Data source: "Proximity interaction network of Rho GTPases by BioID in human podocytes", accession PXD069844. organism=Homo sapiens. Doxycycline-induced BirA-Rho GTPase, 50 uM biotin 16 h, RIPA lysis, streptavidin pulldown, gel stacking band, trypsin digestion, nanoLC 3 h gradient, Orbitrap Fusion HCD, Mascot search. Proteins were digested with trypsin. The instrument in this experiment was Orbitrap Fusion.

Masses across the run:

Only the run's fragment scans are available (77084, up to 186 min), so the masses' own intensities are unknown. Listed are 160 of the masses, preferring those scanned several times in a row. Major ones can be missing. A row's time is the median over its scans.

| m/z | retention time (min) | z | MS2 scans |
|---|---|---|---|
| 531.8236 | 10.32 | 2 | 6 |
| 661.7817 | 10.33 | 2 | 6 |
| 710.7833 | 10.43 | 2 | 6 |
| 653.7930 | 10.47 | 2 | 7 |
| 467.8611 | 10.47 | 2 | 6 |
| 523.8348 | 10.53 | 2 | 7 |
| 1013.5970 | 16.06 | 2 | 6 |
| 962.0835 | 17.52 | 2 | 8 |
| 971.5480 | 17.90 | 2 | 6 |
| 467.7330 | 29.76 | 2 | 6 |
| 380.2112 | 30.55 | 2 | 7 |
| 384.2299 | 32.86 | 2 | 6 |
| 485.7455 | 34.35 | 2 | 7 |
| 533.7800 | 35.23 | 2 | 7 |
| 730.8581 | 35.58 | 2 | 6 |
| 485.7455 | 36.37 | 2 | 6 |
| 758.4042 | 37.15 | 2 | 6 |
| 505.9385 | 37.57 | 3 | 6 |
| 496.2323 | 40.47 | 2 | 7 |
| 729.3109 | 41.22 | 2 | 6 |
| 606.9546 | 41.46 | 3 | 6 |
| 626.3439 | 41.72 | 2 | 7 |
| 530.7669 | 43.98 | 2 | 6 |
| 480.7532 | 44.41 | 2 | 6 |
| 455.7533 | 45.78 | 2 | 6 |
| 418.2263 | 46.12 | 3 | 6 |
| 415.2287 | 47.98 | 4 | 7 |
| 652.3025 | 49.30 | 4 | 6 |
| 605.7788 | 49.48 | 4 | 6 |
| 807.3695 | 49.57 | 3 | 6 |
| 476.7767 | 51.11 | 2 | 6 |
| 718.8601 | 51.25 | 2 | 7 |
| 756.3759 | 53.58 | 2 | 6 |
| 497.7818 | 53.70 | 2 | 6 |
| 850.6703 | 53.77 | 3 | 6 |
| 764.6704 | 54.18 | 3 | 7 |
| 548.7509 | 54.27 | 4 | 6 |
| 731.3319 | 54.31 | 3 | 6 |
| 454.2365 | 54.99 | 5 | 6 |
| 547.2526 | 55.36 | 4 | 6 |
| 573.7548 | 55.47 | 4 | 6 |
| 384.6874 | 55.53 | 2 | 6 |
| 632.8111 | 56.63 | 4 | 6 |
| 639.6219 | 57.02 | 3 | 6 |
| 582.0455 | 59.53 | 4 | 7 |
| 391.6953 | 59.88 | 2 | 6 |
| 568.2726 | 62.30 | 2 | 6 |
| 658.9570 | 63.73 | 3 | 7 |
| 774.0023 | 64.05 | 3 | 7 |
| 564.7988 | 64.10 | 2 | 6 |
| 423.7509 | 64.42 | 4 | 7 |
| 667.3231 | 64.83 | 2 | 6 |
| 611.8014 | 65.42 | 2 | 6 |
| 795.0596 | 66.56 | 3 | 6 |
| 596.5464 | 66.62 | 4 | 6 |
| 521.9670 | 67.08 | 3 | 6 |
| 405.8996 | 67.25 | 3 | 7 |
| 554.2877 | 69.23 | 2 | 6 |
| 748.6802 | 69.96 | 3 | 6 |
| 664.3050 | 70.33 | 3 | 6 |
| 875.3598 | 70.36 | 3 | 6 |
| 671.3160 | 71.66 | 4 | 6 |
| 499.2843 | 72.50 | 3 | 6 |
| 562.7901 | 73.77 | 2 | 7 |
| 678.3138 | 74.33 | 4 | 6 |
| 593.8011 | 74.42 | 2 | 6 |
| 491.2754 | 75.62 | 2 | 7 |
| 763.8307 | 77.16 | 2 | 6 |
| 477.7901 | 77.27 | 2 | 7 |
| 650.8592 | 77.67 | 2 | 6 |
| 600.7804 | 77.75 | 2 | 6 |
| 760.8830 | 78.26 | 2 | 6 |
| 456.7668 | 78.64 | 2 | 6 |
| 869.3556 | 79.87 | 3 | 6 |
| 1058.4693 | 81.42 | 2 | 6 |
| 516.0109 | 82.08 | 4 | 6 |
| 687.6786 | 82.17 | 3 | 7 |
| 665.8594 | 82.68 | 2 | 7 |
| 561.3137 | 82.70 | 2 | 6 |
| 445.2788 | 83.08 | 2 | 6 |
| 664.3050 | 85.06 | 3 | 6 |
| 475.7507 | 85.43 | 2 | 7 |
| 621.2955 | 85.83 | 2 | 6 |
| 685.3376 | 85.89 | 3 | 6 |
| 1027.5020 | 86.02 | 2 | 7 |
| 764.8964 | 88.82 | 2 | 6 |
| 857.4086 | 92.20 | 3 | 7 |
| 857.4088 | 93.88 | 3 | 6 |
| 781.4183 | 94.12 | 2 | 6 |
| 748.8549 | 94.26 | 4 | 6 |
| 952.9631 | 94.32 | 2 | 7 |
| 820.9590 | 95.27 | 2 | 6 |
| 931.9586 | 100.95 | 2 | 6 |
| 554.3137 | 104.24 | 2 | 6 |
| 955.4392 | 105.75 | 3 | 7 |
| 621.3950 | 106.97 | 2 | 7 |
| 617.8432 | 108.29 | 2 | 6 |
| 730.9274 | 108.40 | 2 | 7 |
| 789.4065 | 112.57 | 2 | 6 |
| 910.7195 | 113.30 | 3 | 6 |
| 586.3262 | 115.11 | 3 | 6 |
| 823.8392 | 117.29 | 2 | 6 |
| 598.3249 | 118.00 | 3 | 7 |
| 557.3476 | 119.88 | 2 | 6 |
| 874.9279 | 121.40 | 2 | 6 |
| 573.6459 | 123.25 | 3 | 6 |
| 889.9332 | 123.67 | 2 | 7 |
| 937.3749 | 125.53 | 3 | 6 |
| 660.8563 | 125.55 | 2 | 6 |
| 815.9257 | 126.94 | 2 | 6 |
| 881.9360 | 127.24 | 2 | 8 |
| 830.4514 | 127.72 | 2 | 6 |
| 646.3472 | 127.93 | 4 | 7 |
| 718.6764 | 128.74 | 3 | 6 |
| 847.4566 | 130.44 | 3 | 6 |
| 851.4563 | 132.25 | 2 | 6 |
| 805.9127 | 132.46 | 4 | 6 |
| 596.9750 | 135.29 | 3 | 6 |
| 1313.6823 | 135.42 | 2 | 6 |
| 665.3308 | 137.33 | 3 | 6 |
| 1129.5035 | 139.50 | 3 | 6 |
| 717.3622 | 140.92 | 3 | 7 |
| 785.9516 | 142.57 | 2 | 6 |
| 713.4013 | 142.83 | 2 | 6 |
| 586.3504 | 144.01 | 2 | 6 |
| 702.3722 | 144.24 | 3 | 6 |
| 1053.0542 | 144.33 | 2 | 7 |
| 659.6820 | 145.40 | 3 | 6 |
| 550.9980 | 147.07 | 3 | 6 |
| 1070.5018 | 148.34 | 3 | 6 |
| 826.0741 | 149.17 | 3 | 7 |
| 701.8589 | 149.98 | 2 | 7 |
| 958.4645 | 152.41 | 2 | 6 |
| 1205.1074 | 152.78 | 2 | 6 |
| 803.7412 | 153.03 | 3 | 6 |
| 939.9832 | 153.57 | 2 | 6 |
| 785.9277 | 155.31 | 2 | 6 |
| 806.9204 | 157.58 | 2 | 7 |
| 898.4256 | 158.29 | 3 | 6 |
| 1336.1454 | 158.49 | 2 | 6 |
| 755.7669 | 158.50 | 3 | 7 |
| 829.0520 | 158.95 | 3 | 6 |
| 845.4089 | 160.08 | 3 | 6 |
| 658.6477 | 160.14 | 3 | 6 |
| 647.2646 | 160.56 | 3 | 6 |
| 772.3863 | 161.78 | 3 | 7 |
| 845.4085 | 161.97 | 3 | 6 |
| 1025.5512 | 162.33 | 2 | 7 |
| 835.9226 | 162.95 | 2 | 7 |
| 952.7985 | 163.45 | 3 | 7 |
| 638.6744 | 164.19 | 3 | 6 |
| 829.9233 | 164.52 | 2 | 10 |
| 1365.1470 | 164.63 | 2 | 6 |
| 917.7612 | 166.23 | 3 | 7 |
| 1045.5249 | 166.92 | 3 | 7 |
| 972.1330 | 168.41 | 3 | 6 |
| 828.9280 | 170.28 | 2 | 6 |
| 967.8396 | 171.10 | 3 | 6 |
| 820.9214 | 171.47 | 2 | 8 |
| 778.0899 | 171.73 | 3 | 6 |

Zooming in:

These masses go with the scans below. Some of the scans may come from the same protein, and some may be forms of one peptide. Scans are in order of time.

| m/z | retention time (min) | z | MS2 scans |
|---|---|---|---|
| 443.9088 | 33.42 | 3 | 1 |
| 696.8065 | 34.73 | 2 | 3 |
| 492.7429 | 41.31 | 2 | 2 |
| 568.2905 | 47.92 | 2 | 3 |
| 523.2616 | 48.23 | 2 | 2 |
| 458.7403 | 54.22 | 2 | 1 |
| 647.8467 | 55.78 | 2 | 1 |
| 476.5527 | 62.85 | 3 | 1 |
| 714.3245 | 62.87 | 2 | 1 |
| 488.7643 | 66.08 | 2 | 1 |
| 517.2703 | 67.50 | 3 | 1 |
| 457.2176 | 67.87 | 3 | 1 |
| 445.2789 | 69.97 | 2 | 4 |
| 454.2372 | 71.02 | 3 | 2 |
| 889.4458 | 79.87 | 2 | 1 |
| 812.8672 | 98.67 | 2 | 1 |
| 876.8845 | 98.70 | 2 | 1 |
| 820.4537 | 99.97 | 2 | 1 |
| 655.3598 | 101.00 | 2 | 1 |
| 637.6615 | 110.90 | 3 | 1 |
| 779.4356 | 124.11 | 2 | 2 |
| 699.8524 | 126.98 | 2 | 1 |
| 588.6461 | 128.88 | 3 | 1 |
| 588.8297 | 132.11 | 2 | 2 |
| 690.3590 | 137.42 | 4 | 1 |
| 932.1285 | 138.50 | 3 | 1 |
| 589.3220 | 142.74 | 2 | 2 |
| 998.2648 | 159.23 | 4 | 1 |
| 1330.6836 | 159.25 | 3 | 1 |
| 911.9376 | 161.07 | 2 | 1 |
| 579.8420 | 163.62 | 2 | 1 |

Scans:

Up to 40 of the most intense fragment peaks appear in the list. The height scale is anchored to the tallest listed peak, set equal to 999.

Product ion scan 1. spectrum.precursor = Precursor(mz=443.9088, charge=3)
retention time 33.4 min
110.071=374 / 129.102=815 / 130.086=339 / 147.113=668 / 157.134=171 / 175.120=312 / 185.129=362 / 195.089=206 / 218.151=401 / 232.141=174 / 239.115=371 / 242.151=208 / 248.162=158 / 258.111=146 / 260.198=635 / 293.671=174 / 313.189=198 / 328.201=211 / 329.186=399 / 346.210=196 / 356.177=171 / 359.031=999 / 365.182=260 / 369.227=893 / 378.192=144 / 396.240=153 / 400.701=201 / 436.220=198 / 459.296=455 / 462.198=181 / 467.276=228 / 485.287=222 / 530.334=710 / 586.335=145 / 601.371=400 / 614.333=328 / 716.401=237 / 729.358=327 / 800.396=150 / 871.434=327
Labelled peaks: 147.113 y1 +K, 218.151 y2 +A, 346.210 y3 +Q, 459.296 y4 +L, 530.334 y5 +A, 601.371 y6 +A, 716.401 y7 +D, 485.287 b4, 614.333 b5 +E, 729.358 b6 +D, 365.182 b6++, 800.396 b7 +A, 400.701 b7++, 871.434 b8 +A, 436.220 b8++, 129.102 y1-H2O, 130.086 y1-NH3, 328.201 y3-H2O, 329.186 y3-NH3, 467.276 b4-H2O, 356.177 b6-H2O++, 586.335 a5, 157.134 internal AL-CO, 185.129 internal AL, 242.151 internal LQ, 258.111 internal DAA, 313.189 internal ALQ
Ranking:
#1 RKAEEDAALQAK 99%

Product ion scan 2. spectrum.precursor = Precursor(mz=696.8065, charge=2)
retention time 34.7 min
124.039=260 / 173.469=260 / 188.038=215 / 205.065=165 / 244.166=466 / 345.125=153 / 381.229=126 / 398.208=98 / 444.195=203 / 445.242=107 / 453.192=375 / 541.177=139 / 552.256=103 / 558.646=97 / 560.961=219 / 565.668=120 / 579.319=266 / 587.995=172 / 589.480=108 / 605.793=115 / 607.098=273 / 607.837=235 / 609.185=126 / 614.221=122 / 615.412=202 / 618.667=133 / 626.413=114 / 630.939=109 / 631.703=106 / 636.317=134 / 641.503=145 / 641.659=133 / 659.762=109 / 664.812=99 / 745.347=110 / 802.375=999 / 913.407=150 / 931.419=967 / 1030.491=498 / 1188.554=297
Labelled peaks: 244.166 y2 +PK, 445.242 y4 +SN, 745.347 y7 +GDQ, 802.375 y8 +G, 931.419 y9 +E, 1030.491 y10 +V, 1188.554 y12 +GT, 205.065 b2 +GM[Oxidation], 913.407 y9-H2O, 345.125 b4-H2O, 398.208 b5-CH4SO, 444.195 b5-H2O, 664.812 precursor-CH4SO++
Ranking:
#1 GM[Oxidation]GTVEGGDQSNPK 99%

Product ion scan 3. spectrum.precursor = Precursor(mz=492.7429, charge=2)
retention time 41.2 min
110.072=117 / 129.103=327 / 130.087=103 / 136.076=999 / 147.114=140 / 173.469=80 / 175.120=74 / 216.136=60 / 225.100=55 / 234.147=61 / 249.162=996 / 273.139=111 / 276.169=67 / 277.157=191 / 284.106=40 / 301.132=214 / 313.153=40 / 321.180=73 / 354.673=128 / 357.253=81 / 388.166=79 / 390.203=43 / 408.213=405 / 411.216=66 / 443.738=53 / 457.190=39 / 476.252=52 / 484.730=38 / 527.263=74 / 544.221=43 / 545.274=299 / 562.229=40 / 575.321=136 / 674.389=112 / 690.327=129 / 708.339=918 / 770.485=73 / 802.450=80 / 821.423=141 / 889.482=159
Labelled peaks: 147.114 y1 +K, 234.147 y2 +S, 321.180 y3 +S, 408.213 y4 +S, 545.274 y5 +H, 273.139 y5++, 708.339 y6 +Y, 354.673 y6++, 821.423 y7 +I, 411.216 y7++, 277.157 b2 +YI, 129.103 y1-H2O, 130.087 y1-NH3, 216.136 y2-H2O, 390.203 y4-H2O, 527.263 y5-H2O, 690.327 y6-H2O, 249.162 a2, 225.100 internal HS, 301.132 internal YH, 388.166 internal YHS, 110.072 immonium H, 136.076 immonium Y
Ranking:
#1 YIYHSSSK 99%

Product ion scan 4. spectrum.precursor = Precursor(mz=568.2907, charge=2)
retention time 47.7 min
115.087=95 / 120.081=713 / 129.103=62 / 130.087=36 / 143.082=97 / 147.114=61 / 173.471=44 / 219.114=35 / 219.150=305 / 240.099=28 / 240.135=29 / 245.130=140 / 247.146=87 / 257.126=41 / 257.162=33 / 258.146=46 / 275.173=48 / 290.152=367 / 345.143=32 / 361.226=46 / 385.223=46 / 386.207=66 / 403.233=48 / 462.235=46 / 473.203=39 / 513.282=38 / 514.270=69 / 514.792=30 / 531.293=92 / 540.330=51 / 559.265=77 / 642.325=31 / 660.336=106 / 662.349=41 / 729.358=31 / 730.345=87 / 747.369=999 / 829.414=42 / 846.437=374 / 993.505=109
Labelled peaks: 147.114 y1 +K, 275.173 y2 +Q, 403.233 y3 +Q, 531.293 y4 +Q, 660.336 y5 +E, 747.369 y6 +S, 846.437 y7 +V, 993.505 y8 +F, 143.082 b2 +AA, 290.152 b3 +F, 129.103 y1-H2O, 130.087 y1-NH3, 257.162 y2-H2O, 258.146 y2-NH3, 385.223 y3-H2O, 386.207 y3-NH3, 513.282 y4-H2O, 514.270 y4-NH3, 642.325 y5-H2O, 729.358 y6-H2O, 730.345 y6-NH3, 829.414 y7-NH3, 115.087 a2, 219.114 internal AF, 219.150 internal FV-CO, 247.146 internal FV, 257.126 internal QQ, 345.143 internal SEQ, 473.203 internal SEQQ, 120.081 immonium F
Ranking:
#1 AAFVSEQQQK 99%

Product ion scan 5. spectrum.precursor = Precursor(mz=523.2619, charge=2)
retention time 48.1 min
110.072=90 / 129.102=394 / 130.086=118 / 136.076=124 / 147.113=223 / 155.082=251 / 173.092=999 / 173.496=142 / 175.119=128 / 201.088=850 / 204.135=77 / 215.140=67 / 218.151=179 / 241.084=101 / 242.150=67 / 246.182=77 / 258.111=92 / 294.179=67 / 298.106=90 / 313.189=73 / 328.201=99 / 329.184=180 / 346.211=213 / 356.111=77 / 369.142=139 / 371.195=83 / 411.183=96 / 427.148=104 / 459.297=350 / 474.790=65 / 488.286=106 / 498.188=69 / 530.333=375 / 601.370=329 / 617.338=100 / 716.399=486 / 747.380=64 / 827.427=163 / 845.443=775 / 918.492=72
Against scan 1, this peptide measures about 284.20 Da lighter. Recurring here: that scan's y1, y2, y3, y4, y5, y6 and y7. Moved by the same mass: scan 1's b4 to 201.088 (b2 here).
Labelled peaks: 147.113 y1 +K, 218.151 y2 +A, 346.211 y3 +Q, 459.297 y4 +L, 530.333 y5 +A, 601.370 y6 +A, 716.399 y7 +D, 845.443 y8 +E, 201.088 b2 +AE, 129.102 y1-H2O, 130.086 y1-NH3, 328.201 y3-H2O, 329.184 y3-NH3, 827.427 y8-H2O, 427.148 b4-H2O, 498.188 b5-H2O, 173.092 a2, 242.150 internal LQ, 258.111 internal DAA, 313.189 internal ALQ, 371.195 internal DAAL
Ranking:
#1 AEEDAALQAK 99%

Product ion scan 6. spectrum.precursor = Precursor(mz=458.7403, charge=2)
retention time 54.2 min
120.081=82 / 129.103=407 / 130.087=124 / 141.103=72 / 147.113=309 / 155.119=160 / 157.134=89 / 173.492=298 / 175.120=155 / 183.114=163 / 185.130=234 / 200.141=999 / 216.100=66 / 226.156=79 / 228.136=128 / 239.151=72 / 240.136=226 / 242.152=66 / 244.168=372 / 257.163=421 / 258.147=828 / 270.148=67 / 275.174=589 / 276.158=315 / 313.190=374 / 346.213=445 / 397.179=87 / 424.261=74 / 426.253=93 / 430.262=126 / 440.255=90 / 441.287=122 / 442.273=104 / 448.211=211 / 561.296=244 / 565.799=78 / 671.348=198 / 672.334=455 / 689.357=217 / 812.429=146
Labelled peaks: 147.113 y1 +K, 276.158 y2 +E, 448.211 y4 +GD, 561.296 y5 +L, 689.357 y6 +Q, 228.136 b2 +NI, 129.103 y1-H2O, 130.087 y1-NH3, 258.147 y2-H2O, 671.348 y6-H2O, 672.334 y6-NH3, 200.141 a2
Ranking:
#1 NIQLGDEK 98%

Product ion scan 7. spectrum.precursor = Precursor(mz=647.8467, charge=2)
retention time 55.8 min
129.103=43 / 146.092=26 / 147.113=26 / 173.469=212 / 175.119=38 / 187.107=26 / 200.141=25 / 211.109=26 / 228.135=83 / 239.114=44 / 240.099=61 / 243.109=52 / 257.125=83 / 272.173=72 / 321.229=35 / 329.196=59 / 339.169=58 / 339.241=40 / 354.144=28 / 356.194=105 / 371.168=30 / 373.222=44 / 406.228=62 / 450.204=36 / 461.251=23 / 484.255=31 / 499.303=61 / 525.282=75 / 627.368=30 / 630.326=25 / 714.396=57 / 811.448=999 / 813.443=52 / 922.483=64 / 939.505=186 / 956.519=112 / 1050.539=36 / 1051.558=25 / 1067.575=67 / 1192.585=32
Labelled peaks: 175.119 y1 +R, 272.173 y2 +P, 329.196 y3 +G, 499.303 y5 +GL, 627.368 y6 +Q, 714.396 y7 +S, 811.448 y8 +P, 406.228 y8++, 939.505 y9 +Q, 1067.575 y10 +Q, 228.135 b2 +LN, 356.194 b3 +Q, 484.255 b4 +Q, 922.483 y9-NH3, 461.251 y9-H2O++, 1050.539 y10-NH3, 525.282 y10-H2O++, 211.109 b2-NH3, 339.169 b3-NH3, 200.141 a2, 243.109 internal NQ, 257.125 internal QQ, 371.168 internal NQQ
Ranking:
#1 LNQQPSQGLGPR 99%

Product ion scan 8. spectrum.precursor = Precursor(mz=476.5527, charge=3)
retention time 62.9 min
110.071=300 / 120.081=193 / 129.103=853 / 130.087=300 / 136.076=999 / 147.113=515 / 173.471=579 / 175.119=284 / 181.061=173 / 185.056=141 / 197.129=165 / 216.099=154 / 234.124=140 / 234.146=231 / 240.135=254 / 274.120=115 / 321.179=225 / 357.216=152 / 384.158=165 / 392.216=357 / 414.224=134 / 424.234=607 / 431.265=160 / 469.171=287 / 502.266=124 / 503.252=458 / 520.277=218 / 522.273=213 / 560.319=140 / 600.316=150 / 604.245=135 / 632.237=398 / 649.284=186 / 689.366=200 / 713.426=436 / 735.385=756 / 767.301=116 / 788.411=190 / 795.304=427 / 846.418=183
Labelled peaks: 147.113 y1 +K, 234.146 y2 +S, 321.179 y3 +S, 392.216 y4 +A, 520.277 y5 +Q, 469.171 b4, 632.237 b5 +Y, 795.304 b6 +Y, 129.103 y1-H2O, 130.087 y1-NH3, 502.266 y5-H2O, 503.252 y5-NH3, 604.245 a5, 767.301 a6, 110.071 immonium H, 136.076 immonium Y
Ranking:
#1 DDTHYYIQASSK 99%

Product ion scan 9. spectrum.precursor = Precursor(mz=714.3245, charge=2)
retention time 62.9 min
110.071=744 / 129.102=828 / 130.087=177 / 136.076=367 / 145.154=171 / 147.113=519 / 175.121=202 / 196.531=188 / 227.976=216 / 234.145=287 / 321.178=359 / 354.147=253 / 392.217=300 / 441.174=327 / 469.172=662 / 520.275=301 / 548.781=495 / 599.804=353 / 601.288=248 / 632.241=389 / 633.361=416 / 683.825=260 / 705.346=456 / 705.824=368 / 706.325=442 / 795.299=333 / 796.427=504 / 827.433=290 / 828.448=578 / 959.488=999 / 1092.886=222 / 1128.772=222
Same neutral mass as scan 8, at another charge and at about the same time. The peaks in common include scan 8's b4, b5, b6, y1, y2, y3, y4 and y5.
Labelled peaks: 147.113 y1 +K, 234.145 y2 +S, 321.178 y3 +S, 392.217 y4 +A, 520.275 y5 +Q, 633.361 y6 +I, 796.427 y7 +Y, 959.488 y8 +Y, 548.781 y9++ +H, 469.172 b4, 632.241 b5 +Y, 795.299 b6 +Y, 129.102 y1-H2O, 130.087 y1-NH3, 441.174 a4, 705.824 precursor-NH3++, 110.071 immonium H, 136.076 immonium Y, 706.325 precursor-NH3++ iso1
Ranking:
#1 DDTHYYIQASSK 99%

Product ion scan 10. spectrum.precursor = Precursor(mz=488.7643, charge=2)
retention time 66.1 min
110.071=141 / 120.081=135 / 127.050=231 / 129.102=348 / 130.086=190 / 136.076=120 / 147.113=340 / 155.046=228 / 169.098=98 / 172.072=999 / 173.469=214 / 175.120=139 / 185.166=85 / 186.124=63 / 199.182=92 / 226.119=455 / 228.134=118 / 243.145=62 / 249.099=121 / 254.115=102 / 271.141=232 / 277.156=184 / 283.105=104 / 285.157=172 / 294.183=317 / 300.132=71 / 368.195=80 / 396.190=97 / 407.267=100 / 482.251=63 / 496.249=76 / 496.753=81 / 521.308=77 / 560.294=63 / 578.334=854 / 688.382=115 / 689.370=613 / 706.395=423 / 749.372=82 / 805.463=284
Labelled peaks: 147.113 y1 +K, 294.183 y2 +F, 407.267 y3 +L, 521.308 y4 +N, 578.334 y5 +G, 706.395 y6 +Q, 805.463 y7 +V, 172.072 b2 +GN, 271.141 b3 +V, 129.102 y1-H2O, 130.086 y1-NH3, 277.156 y2-NH3, 689.370 y6-NH3, 155.046 b2-NH3, 254.115 b3-NH3, 243.145 a3, 228.134 internal VQ, 285.157 internal VQG, 300.132 internal QGN, 120.081 immonium F
Ranking:
#1 GNVQGNLFK 99%

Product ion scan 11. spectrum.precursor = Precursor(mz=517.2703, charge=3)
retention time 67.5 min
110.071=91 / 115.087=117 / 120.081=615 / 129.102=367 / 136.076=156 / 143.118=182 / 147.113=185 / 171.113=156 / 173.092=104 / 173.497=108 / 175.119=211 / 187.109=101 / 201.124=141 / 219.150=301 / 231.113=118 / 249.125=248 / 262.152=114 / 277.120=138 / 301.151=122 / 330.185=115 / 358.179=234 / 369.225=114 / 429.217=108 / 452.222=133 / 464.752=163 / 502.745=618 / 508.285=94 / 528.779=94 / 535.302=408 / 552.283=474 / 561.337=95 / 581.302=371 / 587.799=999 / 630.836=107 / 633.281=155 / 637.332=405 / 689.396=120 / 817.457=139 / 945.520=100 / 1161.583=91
Relative to scan 4, the neutral mass is about 414.22 Da heavier. Shifted by that mass: that scan's y1 to 561.337 (y4 here), y2 to 689.396 (y5 here), y3 to 817.457 (y6 here), y4 to 945.520 (y7 here), y6 to 1161.583 (y9 here).
Labelled peaks: 175.119 y1 +R, 262.152 y2 +S, 561.337 y4 +K[Carboxymethyl]L, 689.396 y5 +Q, 817.457 y6 +Q, 945.520 y7 +Q, 1161.583 y9 +SE, 581.302 y9++, 630.836 y10++ +V, 464.752 y7-NH3++, 528.779 y8-H2O++, 115.087 a2, 120.081 immonium F
Ranking:
#1 AAFVSEQQQK[Carboxymethyl]LSR 75%
#2 other 25%

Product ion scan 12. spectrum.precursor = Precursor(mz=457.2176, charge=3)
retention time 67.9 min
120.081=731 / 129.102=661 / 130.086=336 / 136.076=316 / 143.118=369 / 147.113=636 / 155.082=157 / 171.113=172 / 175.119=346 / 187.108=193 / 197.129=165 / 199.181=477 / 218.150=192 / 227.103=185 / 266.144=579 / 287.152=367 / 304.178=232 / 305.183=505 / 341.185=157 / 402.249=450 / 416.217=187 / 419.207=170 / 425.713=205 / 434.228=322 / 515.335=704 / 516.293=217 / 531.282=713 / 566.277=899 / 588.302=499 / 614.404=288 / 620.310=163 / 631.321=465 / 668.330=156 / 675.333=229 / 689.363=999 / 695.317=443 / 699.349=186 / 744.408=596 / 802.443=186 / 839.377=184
Labelled peaks: 147.113 y1 +K, 218.150 y2 +A, 305.183 y3 +S, 434.228 y4 +E, 531.282 y5 +P, 266.144 y5++, 588.302 y6 +G, 675.333 y7 +S, 304.178 b2 +FR, 566.277 b4 +FD, 695.317 b5 +E, 839.377 b7 +SG, 129.102 y1-H2O, 130.086 y1-NH3, 416.217 y4-H2O, 287.152 b2-NH3, 155.082 internal GP, 227.103 internal PE, 419.207 internal RFD, 120.081 immonium F
Ranking:
#1 FRFDESGPESAK 99%

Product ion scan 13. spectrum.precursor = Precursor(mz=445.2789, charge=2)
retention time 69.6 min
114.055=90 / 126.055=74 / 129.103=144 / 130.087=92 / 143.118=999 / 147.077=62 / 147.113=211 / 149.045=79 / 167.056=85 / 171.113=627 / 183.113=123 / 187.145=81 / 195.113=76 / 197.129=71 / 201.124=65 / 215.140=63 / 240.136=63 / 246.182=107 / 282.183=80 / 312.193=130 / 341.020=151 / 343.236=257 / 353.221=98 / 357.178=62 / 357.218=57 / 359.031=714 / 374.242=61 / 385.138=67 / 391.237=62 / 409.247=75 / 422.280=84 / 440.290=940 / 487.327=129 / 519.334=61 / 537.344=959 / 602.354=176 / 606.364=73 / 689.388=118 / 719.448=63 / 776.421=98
Labelled peaks: none made
Ranking: no reliable match

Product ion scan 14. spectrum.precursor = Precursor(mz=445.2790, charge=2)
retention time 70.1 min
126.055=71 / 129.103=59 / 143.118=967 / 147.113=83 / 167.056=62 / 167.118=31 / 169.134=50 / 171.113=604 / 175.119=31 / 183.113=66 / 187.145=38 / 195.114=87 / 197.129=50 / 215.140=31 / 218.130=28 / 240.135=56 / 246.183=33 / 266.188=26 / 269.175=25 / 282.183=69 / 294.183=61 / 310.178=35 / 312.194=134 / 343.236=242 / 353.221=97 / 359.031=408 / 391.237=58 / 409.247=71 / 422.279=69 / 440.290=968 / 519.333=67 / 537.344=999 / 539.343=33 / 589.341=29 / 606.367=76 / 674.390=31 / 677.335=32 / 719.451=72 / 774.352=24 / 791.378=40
Labelled peaks: none made
Ranking: no reliable match

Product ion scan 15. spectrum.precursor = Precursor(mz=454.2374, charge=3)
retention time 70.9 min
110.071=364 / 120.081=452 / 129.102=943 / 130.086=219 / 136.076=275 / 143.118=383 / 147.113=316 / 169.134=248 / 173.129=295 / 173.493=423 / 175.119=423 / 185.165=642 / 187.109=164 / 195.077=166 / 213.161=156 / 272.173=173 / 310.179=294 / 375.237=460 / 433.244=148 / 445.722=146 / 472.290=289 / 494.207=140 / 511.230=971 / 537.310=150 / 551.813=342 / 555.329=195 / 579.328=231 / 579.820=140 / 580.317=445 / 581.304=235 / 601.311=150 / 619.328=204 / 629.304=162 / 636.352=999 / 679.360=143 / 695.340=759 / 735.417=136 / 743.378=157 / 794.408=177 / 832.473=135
Labelled peaks: 175.119 y1 +R, 375.237 y3 +SL, 579.328 y5 +GF, 636.352 y6 +G, 735.417 y7 +V, 832.473 y8 +P, 551.813 y10++ +NR, 619.328 y6-NH3, 511.230 b4-H2O, 120.081 immonium F
Ranking:
#1 EENRPVGGFSLR 99%

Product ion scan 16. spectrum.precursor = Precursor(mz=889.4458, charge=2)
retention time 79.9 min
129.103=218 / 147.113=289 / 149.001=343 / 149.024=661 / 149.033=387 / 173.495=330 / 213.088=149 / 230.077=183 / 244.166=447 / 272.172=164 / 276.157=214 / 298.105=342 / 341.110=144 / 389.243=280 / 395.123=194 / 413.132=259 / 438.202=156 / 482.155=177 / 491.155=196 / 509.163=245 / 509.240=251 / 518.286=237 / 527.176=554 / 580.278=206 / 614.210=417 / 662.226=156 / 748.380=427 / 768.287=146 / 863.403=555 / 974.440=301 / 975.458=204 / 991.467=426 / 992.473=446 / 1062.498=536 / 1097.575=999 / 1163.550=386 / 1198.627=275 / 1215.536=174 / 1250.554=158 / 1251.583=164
Labelled peaks: 272.172 y2 +PR, 1097.575 y11, 1198.627 y12 +T, 213.088 b2 +[Formyl]-SP, 438.202 b5 +AGP, 509.240 b6 +A, 580.278 b7 +A
Ranking:
#1 [Formyl]-SPAGPAATPAQAQAASTPR 30%
#2 S[Formyl]PAGPAATPAQAQAASTPR 5%
#3 other 65%

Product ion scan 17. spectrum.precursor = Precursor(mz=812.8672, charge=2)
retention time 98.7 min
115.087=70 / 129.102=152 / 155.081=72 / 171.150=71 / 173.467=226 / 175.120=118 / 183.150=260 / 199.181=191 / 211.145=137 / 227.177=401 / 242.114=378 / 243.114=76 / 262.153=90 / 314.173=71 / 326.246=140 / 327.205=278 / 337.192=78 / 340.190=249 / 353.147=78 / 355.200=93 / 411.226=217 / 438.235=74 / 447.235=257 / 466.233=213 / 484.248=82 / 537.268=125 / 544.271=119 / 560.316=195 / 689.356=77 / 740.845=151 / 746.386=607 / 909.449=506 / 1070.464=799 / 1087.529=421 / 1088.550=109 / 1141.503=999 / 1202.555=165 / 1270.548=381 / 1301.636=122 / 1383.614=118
Labelled peaks: 175.120 y1 +R, 262.153 y2 +S, 447.235 y4 +GQ, 560.316 y5 +L, 689.356 y6 +E, 746.386 y7 +G, 909.449 y8 +Y, 1070.464 y9 +C[Carboxymethyl], 1141.503 y10 +A, 1270.548 y11 +E, 1383.614 y12 +L, 740.845 y13++ +P, 242.114 b3 +SGP, 355.200 b4 +L, 484.248 b5 +E, 337.192 b4-H2O, 466.233 b5-H2O, 537.268 b6-H2O, 327.205 a4, 155.081 internal GP, 183.150 internal PL-CO, 211.145 internal PL, 314.173 internal LEA, 340.190 internal PLE, 411.226 internal PLEA
Ranking:
#1 SGPLEAC[Carboxymethyl]YGELGQSR 99%

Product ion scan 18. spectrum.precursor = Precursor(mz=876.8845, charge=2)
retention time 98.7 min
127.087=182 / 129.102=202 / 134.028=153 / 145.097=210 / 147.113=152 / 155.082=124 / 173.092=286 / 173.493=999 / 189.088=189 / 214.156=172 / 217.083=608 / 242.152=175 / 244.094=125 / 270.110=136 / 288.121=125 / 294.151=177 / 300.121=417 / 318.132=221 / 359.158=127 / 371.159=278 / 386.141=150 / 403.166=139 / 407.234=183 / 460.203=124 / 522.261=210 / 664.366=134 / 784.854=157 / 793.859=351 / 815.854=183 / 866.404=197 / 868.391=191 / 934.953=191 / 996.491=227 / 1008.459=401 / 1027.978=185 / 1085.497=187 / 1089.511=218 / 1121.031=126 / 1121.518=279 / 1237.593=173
Labelled peaks: 147.113 y1 +K, 1008.459 y8, 242.152 b2 +QL, 403.166 b3 +C[Carboxymethyl], 129.102 y1-H2O, 386.141 b3-NH3, 214.156 a2
Ranking:
#1 QLC[Carboxymethyl]VNEPFEETEEK 90%

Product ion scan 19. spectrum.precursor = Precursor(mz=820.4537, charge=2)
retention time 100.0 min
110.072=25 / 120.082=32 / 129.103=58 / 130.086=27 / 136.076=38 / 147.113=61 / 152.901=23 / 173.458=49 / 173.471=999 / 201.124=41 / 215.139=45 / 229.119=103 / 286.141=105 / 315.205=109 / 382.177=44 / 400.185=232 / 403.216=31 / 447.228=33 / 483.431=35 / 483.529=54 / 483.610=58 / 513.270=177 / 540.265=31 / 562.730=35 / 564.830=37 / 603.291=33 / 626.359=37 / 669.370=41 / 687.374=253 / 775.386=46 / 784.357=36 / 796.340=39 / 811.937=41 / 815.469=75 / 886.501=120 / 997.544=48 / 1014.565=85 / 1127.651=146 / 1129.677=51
Labelled peaks: 147.113 y1 +K, 315.205 y3 +PA, 687.374 y7, 815.469 y8 +K, 886.501 y9 +A, 1014.565 y10 +Q, 1127.651 y11 +L, 229.119 b2 +[Formyl]-SL, 286.141 b3 +G, 400.185 b4 +N, 513.270 b5 +I, 626.359 b6 +L, 129.103 y1-H2O, 130.086 y1-NH3, 997.544 y10-NH3, 669.370 y13-NH3++, 382.177 b4-H2O, 201.124 a2, 811.937 precursor-NH3++
Ranking:
#1 [Formyl]-SLGNILQAKPTSSPAK 85%
#2 other 15%

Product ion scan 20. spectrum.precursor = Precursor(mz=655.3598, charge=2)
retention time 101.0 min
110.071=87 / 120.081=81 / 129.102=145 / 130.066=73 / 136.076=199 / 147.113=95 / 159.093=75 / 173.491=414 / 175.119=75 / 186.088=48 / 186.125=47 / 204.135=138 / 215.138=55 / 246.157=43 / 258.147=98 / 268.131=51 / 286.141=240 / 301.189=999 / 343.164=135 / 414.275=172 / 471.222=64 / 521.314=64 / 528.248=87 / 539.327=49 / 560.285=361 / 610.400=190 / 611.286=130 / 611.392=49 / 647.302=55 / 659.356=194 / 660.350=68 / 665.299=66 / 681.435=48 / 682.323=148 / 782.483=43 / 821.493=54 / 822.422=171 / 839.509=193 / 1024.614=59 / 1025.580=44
Labelled peaks: 147.113 y1 +K, 204.135 y2 +G, 301.189 y3 +P, 414.275 y4 +L, 610.400 y6 +PV, 681.435 y7 +A, 782.483 y8 +T, 839.509 y9 +G, 286.141 b3 +[Formyl]-GSL, 343.164 b4 +G, 471.222 b5 +Q, 528.248 b6 +G, 129.102 y1-H2O, 186.125 y2-H2O, 821.493 y9-H2O, 268.131 b3-H2O, 611.286 b7-H2O, 682.323 b8-H2O, 258.147 a3, 186.088 internal GQ
Ranking:
#1 [Formyl]-GSLGQGTAPVLPGK 80%
#2 other 20%

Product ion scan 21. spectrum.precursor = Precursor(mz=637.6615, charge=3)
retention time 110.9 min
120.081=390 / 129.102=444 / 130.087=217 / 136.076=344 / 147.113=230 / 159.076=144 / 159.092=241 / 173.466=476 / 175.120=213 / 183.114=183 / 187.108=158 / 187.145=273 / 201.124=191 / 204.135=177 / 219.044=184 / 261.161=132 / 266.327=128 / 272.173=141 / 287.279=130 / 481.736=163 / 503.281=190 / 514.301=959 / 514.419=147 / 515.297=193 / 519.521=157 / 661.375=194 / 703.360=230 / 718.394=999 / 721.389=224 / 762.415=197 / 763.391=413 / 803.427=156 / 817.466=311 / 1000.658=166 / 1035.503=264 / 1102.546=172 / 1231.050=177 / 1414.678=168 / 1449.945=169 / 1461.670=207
Labelled peaks: 147.113 y1 +K, 204.135 y2 +G, 514.301 y5 +PNV, 661.375 y6 +F, 718.394 y7 +G, 817.466 y8 +V, 1035.503 y10 +GC[Carboxymethyl], 763.391 b7, 129.102 y1-H2O, 130.087 y1-NH3, 187.108 y2-NH3, 183.114 internal VT-H2O, 201.124 internal VT, 219.044 internal GC[Carboxymethyl], 120.081 immonium F, 136.076 immonium Y
Ranking:
#1 YKDGVVTIGC[Carboxymethyl]VGFPNVGK 90%

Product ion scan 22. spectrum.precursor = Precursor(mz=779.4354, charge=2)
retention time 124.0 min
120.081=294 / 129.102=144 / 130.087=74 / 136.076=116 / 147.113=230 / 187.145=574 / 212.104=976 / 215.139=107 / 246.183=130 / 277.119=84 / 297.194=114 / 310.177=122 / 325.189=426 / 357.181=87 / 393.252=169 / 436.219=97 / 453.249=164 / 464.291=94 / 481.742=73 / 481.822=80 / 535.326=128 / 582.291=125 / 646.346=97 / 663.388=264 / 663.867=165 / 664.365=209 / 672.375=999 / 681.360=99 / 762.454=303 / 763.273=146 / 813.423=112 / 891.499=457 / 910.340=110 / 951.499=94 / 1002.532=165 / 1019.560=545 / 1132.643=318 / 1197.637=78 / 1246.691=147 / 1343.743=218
Labelled peaks: 147.113 y1 +K, 246.183 y2 +V, 393.252 y3 +F, 464.291 y4 +A, 535.326 y5 +A, 663.388 y6 +Q, 762.454 y7 +V, 891.499 y8 +E, 1019.560 y9 +Q, 1132.643 y10 +I, 1246.691 y11 +N, 1343.743 y12 +P, 672.375 y12++, 215.139 b2 +TL, 129.102 y1-H2O, 130.087 y1-NH3, 1002.532 y9-NH3, 663.867 y12-NH3++, 187.145 a2, 212.104 internal PN, 325.189 internal LPN, 357.181 internal QEV, 453.249 internal PNIQ, 582.291 internal PNIQE, 681.360 internal PNIQEV, 120.081 immonium F, 664.365 y12-NH3++ iso1
Ranking:
#1 TLPNIQEVQAAFVK 99%

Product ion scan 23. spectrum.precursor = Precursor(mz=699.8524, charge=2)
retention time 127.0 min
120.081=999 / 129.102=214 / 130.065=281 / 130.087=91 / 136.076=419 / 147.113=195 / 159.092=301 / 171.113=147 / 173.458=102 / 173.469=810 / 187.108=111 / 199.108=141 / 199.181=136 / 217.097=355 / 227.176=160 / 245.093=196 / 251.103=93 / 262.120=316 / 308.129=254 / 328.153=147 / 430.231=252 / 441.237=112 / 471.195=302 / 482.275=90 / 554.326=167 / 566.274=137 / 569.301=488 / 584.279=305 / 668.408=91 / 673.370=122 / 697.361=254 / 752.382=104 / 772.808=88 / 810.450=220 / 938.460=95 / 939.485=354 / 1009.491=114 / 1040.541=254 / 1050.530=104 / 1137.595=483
Labelled peaks: 147.113 y1 +K, 308.129 y2 +C[Carboxymethyl], 471.195 y3 +Y, 584.279 y4 +I, 697.361 y5 +I, 810.450 y6 +L, 939.485 y7 +E, 1040.541 y8 +T, 1137.595 y9 +P, 569.301 y9++, 262.120 b2 +FN, 129.102 y1-H2O, 130.087 y1-NH3, 245.093 b2-NH3, 171.113 internal PT-CO, 199.108 internal PT, 199.181 internal LI-CO, 227.176 internal LI, 328.153 internal PTE, 441.237 internal PTEL, 554.326 internal PTELI, 120.081 immonium F, 136.076 immonium Y
Ranking:
#1 FNPTELIIYC[Carboxymethyl]K 99%

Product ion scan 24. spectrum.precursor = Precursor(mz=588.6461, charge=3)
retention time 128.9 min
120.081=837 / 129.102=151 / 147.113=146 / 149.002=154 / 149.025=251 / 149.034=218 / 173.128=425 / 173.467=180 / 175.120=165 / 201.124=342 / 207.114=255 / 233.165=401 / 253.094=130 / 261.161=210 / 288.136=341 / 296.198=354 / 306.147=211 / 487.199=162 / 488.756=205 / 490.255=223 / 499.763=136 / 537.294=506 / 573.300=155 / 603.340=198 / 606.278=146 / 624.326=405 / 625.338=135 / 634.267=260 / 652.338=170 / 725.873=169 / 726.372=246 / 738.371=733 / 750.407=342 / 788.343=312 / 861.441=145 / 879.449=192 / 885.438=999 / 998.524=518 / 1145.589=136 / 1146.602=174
Labelled peaks: 175.120 y1 +R, 537.294 y4 +PHQ, 624.326 y5 +S, 738.371 y6 +N, 885.438 y7 +F, 998.524 y8 +L, 499.763 y8++, 1145.589 y9 +F, 573.300 y9++, 652.338 y11++ +GT, 725.873 y12++ +F, 201.124 b2 +IS, 296.198 b3-H2O, 173.128 a2, 233.165 internal LF-CO, 261.161 internal LF, 288.136 internal FGT-H2O, 306.147 internal FGT, 120.081 immonium F, 726.372 y12++ iso1, 1146.602 y9 iso1
Ranking:
#1 ISLFGTFLFNSPHQR 99%

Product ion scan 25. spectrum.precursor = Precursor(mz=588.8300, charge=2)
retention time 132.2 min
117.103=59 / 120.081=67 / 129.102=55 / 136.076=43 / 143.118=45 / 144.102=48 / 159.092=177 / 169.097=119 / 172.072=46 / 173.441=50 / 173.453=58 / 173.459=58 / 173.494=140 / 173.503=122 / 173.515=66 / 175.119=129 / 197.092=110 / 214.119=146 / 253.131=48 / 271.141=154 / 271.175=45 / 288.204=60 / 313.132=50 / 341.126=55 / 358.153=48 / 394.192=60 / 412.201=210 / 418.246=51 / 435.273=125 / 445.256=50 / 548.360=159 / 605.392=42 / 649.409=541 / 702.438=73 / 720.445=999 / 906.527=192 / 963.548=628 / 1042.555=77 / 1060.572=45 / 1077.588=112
Labelled peaks: 175.119 y1 +R, 288.204 y2 +L, 435.273 y3 +F, 548.360 y4 +L, 649.409 y5 +T, 720.445 y6 +A, 906.527 y7 +W, 963.548 y8 +G, 1077.588 y9 +N, 214.119 b2 +VN, 271.141 b3 +G, 271.175 y2-NH3, 418.246 y3-NH3, 702.438 y6-H2O, 445.256 y7-NH3++, 1060.572 y9-NH3, 197.092 b2-NH3, 253.131 b3-H2O, 172.072 internal NG, 358.153 internal NGW, 120.081 immonium F, 159.092 immonium W
Ranking:
#1 VNGWATLFLR 99%

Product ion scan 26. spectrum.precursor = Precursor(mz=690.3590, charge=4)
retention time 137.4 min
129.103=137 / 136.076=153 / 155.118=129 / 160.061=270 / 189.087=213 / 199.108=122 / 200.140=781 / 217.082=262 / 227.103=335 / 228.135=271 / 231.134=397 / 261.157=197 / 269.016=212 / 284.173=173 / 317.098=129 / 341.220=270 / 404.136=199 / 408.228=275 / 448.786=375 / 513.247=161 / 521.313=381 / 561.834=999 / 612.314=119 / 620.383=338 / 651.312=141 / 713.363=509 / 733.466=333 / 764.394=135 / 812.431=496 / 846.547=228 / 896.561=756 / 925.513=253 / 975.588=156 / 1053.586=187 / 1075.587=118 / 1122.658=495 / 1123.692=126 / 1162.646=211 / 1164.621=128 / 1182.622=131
Labelled peaks: 284.173 y2 +HK, 513.247 y4 +ND, 612.314 y5 +V, 713.363 y6 +T, 812.431 y7 +V, 925.513 y8 +I, 1053.586 y9 +Q, 1182.622 y10 +E, 228.135 b2 +NL, 341.220 b3 +L, 129.103 y1-H2O, 1164.621 y10-H2O, 200.140 a2
Ranking:
#1 NLLLGEHDVPLTC[Carboxymethyl]IEQIVTVNDHK 90%

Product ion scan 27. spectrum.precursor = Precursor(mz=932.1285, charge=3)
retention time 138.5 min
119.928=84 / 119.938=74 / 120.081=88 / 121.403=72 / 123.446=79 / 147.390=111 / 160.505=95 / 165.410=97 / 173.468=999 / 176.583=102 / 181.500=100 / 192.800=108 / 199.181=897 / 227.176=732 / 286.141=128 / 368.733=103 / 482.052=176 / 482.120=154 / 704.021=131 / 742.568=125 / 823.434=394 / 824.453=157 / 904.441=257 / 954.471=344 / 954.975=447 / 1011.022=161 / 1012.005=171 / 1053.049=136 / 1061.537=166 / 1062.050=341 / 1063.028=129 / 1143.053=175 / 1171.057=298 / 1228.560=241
Labelled peaks: 823.434 y13++, 954.471 y15++ +TC[Carboxymethyl], 1011.022 y16++ +I, 1061.537 y17++ +T, 227.176 b2 +IL, 1228.560 b11-H2O, 199.181 a2, 286.141 internal LDG, 954.975 y15++ iso1
Ranking:
#1 ILLDGC[Carboxymethyl]TITC[Carboxymethyl]PC[Carboxymethyl]LEYENRPLLIK 60%
#2 other 40%

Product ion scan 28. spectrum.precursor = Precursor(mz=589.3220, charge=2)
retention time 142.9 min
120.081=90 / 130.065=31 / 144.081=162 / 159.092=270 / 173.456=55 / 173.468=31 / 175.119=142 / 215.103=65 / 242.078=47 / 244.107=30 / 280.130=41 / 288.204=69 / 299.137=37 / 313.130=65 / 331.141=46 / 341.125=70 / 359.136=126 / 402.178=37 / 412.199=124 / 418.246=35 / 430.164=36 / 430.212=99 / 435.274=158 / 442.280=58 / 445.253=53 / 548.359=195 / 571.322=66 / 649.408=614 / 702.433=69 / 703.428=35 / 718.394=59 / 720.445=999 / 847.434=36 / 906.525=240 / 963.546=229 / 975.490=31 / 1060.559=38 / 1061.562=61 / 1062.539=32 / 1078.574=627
Compared with scan 25, the neutral mass is about 0.98 Da heavier. The peaks in common include scan 25's y1, y2, y3, y4, y5, y6, y7 and y8. Shifted by that mass: that scan's b2 to 215.103, y9 to 1078.574.
Labelled peaks: 175.119 y1 +R, 288.204 y2 +L, 435.274 y3 +F, 548.359 y4 +L, 649.408 y5 +T, 720.445 y6 +A, 906.525 y7 +W, 963.546 y8 +G, 1078.574 y9 +N[Deamidated], 215.103 b2 +VN[Deamidated], 418.246 y3-NH3, 702.433 y6-H2O, 445.253 y7-NH3++, 1060.559 y9-H2O, 244.107 internal GW, 359.136 internal N[Deamidated]GW, 120.081 immonium F, 159.092 immonium W
Ranking:
#1 VN[Deamidated]GWATLFLR 99%

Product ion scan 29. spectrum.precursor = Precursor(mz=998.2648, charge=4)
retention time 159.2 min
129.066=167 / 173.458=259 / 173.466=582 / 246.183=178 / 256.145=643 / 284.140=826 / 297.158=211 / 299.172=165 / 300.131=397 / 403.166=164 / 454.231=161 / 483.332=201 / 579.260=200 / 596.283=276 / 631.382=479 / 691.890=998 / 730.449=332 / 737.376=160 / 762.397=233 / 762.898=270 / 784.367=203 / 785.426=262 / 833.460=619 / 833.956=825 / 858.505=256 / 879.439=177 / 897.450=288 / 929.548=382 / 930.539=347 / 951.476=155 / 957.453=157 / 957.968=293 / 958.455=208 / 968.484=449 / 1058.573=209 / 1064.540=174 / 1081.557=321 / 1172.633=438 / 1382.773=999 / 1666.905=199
Labelled peaks: 246.183 y2 +VK, 631.382 y6, 730.449 y7 +V, 858.505 y8 +Q, 929.548 y9 +A, 1172.633 y11 +NE, 1382.773 y13 +PL, 691.890 y13++, 833.460 y15++ +PW, 129.066 b2 +GA, 300.131 b4 +GN, 596.283 b7 +PQA, 784.367 b9 +ST, 897.450 b10 +L, 968.484 b11 +A, 1081.557 b12 +L, 579.260 b7-NH3, 879.439 b10-H2O, 1064.540 b12-NH3, 256.145 internal PW-CO, 284.140 internal PW, 297.158 internal PQA, 299.172 internal LGQ, 403.166 internal QC[Carboxymethyl]L, 454.231 internal PLNE, 833.956 y15++ iso1
Ranking:
#1 GAGNPQASTLALQSNITQC[Carboxymethyl]LLGQPWPLNEAQVQASVVK 90%

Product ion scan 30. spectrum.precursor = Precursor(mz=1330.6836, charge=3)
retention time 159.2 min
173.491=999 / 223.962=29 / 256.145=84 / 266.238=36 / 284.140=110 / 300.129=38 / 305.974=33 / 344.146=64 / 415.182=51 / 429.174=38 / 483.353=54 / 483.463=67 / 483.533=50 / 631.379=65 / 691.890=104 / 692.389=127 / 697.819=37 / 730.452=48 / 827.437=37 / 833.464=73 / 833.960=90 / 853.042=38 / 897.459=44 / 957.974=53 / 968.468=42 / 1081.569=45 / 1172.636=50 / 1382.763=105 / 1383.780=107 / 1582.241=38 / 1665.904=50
The same neutral mass as scan 29, in a different charge state and at about the same time. Shared peaks include scan 29's b11, b12, y6, y7, y11, y13, y13++ and y15++.
Labelled peaks: 631.379 y6, 730.452 y7 +V, 1172.636 y11, 1382.763 y13 +PL, 691.890 y13++, 1665.904 y15 +PW, 833.464 y15++, 300.129 b4, 897.459 b10, 968.468 b11 +A, 1081.569 b12 +L, 692.389 y13++ iso1, 833.960 y15++ iso1
Ranking:
#1 GAGNPQASTLALQSNITQC[Carboxymethyl]LLGQPWPLNEAQVQASVVK 60%
#2 other 40%

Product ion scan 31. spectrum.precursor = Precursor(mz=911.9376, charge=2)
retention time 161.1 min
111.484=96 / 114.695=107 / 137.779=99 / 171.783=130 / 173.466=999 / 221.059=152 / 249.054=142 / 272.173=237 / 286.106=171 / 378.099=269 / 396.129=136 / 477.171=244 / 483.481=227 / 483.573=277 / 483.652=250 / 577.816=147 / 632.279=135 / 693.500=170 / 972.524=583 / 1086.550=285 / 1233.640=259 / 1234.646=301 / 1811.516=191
Labelled peaks: 272.173 y2 +PR, 972.524 y8, 1086.550 y9 +N, 1233.640 y10 +F, 249.054 b2 +SC[Carboxymethyl], 378.099 b3 +E, 477.171 b4 +V, 221.059 a2, 1234.646 y10 iso1
Ranking:
#1 SC[Carboxymethyl]EVLFNPFDDIIPR 99%

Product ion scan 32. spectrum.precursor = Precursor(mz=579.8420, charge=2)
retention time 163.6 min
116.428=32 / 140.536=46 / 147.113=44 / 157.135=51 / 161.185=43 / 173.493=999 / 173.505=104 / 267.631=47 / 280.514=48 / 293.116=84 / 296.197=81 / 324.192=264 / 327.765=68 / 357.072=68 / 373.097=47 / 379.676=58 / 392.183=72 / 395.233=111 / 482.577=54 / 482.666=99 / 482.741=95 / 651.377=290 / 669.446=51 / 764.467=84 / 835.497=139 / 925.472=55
Labelled peaks: 147.113 y1 +K, 651.377 y5, 764.467 y6 +I, 835.497 y7 +A, 324.192 b3 +[Gln->pyro-Glu]-QLV, 395.233 b4 +A, 296.197 a3, 392.183 internal YEV
Ranking:
#1 [Gln->pyro-Glu]-QLVAIYEVLK 90%

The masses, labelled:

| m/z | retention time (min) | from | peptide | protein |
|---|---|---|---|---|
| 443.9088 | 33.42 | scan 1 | RKAEEDAALQAK | TCOF1 |
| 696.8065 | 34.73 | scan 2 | GM[Oxidation]GTVEGGDQSNPK | TCOF1 |
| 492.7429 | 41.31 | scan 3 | YIYHSSSK | ITGA3 |
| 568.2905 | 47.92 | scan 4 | AAFVSEQQQK | ITGA3 |
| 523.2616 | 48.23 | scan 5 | AEEDAALQAK | TCOF1 |
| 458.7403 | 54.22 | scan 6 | NIQLGDEK | MTMR10 |
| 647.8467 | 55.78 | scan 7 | LNQQPSQGLGPR | GNL1 |
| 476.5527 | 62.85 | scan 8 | DDTHYYIQASSK | PLEK2 |
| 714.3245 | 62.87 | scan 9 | DDTHYYIQASSK | PLEK2 |
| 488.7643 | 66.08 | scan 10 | GNVQGNLFK | PLEK2 |
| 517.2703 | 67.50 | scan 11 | AAFVSEQQQK[Carboxymethyl]LSR (uncertain) | ITGA3, if the peptide is right |
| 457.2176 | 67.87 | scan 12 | FRFDESGPESAK | MTMR10 |
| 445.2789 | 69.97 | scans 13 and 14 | unknown | - |
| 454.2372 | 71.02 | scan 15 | EENRPVGGFSLR | PLEK2 |
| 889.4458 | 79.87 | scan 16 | [Formyl]-SPAGPAATPAQAQAASTPR (only a guess) | TCOF1, if the peptide is right |
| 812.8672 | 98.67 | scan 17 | SGPLEAC[Carboxymethyl]YGELGQSR | MTMR10 |
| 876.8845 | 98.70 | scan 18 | QLC[Carboxymethyl]VNEPFEETEEK | MTMR10 |
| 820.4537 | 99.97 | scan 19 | [Formyl]-SLGNILQAKPTSSPAK | TCOF1 |
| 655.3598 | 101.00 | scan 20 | [Formyl]-GSLGQGTAPVLPGK (uncertain) | TCOF1, if the peptide is right |
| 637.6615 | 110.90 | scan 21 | YKDGVVTIGC[Carboxymethyl]VGFPNVGK | GNL1 |
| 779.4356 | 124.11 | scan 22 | TLPNIQEVQAAFVK | MTMR10 |
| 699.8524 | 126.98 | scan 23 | FNPTELIIYC[Carboxymethyl]K | MTMR10 |
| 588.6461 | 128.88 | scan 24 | ISLFGTFLFNSPHQR | MTMR10 |
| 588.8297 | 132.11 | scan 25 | VNGWATLFLR | ITGA3 |
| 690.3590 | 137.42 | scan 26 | NLLLGEHDVPLTC[Carboxymethyl]IEQIVTVNDHK | MTMR10 |
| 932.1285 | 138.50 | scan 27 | ILLDGC[Carboxymethyl]TITC[Carboxymethyl]PC[Carboxymethyl]LEYENRPLLIK (uncertain) | PLEK2, if the peptide is right |
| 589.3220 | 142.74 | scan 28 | VN[Deamidated]GWATLFLR | ITGA3 |
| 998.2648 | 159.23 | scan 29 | GAGNPQASTLALQSNITQC[Carboxymethyl]LLGQPWPLNEAQVQASVVK | TCOF1 |
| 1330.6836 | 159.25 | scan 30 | GAGNPQASTLALQSNITQC[Carboxymethyl]LLGQPWPLNEAQVQASVVK (uncertain) | TCOF1, if the peptide is right |
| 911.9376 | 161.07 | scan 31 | SC[Carboxymethyl]EVLFNPFDDIIPR | CWC27 |
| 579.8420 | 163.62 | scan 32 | [Gln->pyro-Glu]-QLVAIYEVLK | DNAJC1 |

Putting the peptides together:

- Scans 1, 2, 5, 19 and 29: 5 peptides of Treacle protein (TCOF1, Q13428). These scans cover residues 63-74, 571-586, 1280-1317 and 1424-1437 of its 1488 residues. Scans 16, 20 and 30 may belong here too.
- Scans 3, 4, 25 and 28: 3 peptides of Integrin alpha-3 (ITGA3, P26006). These scans cover residues 400-407, 629-638 and 950-959 of its 1051 residues. Scan 11 may belong here too.
- Scans 6, 12, 17, 18, 22, 23, 24 and 26: 8 peptides of Myotubularin-related protein 10 (MTMR10, Q9NXD2). These scans cover residues 92-115, 129-139, 146-157, 335-348, 351-364, 497-511, 523-530 and 701-715 of its 777 residues.
- Scans 7 and 21: 2 peptides of Guanine nucleotide-binding protein-like 1 (GNL1, P36915). These scans cover residues 63-74 and 356-373 of its 607 residues.
- Scans 8, 9, 10 and 15: 3 peptides of Pleckstrin-2 (PLEK2, Q9NYT0). These scans cover residues 286-297, 315-323 and 328-339 of its 353 residues. Scan 27 may belong here too.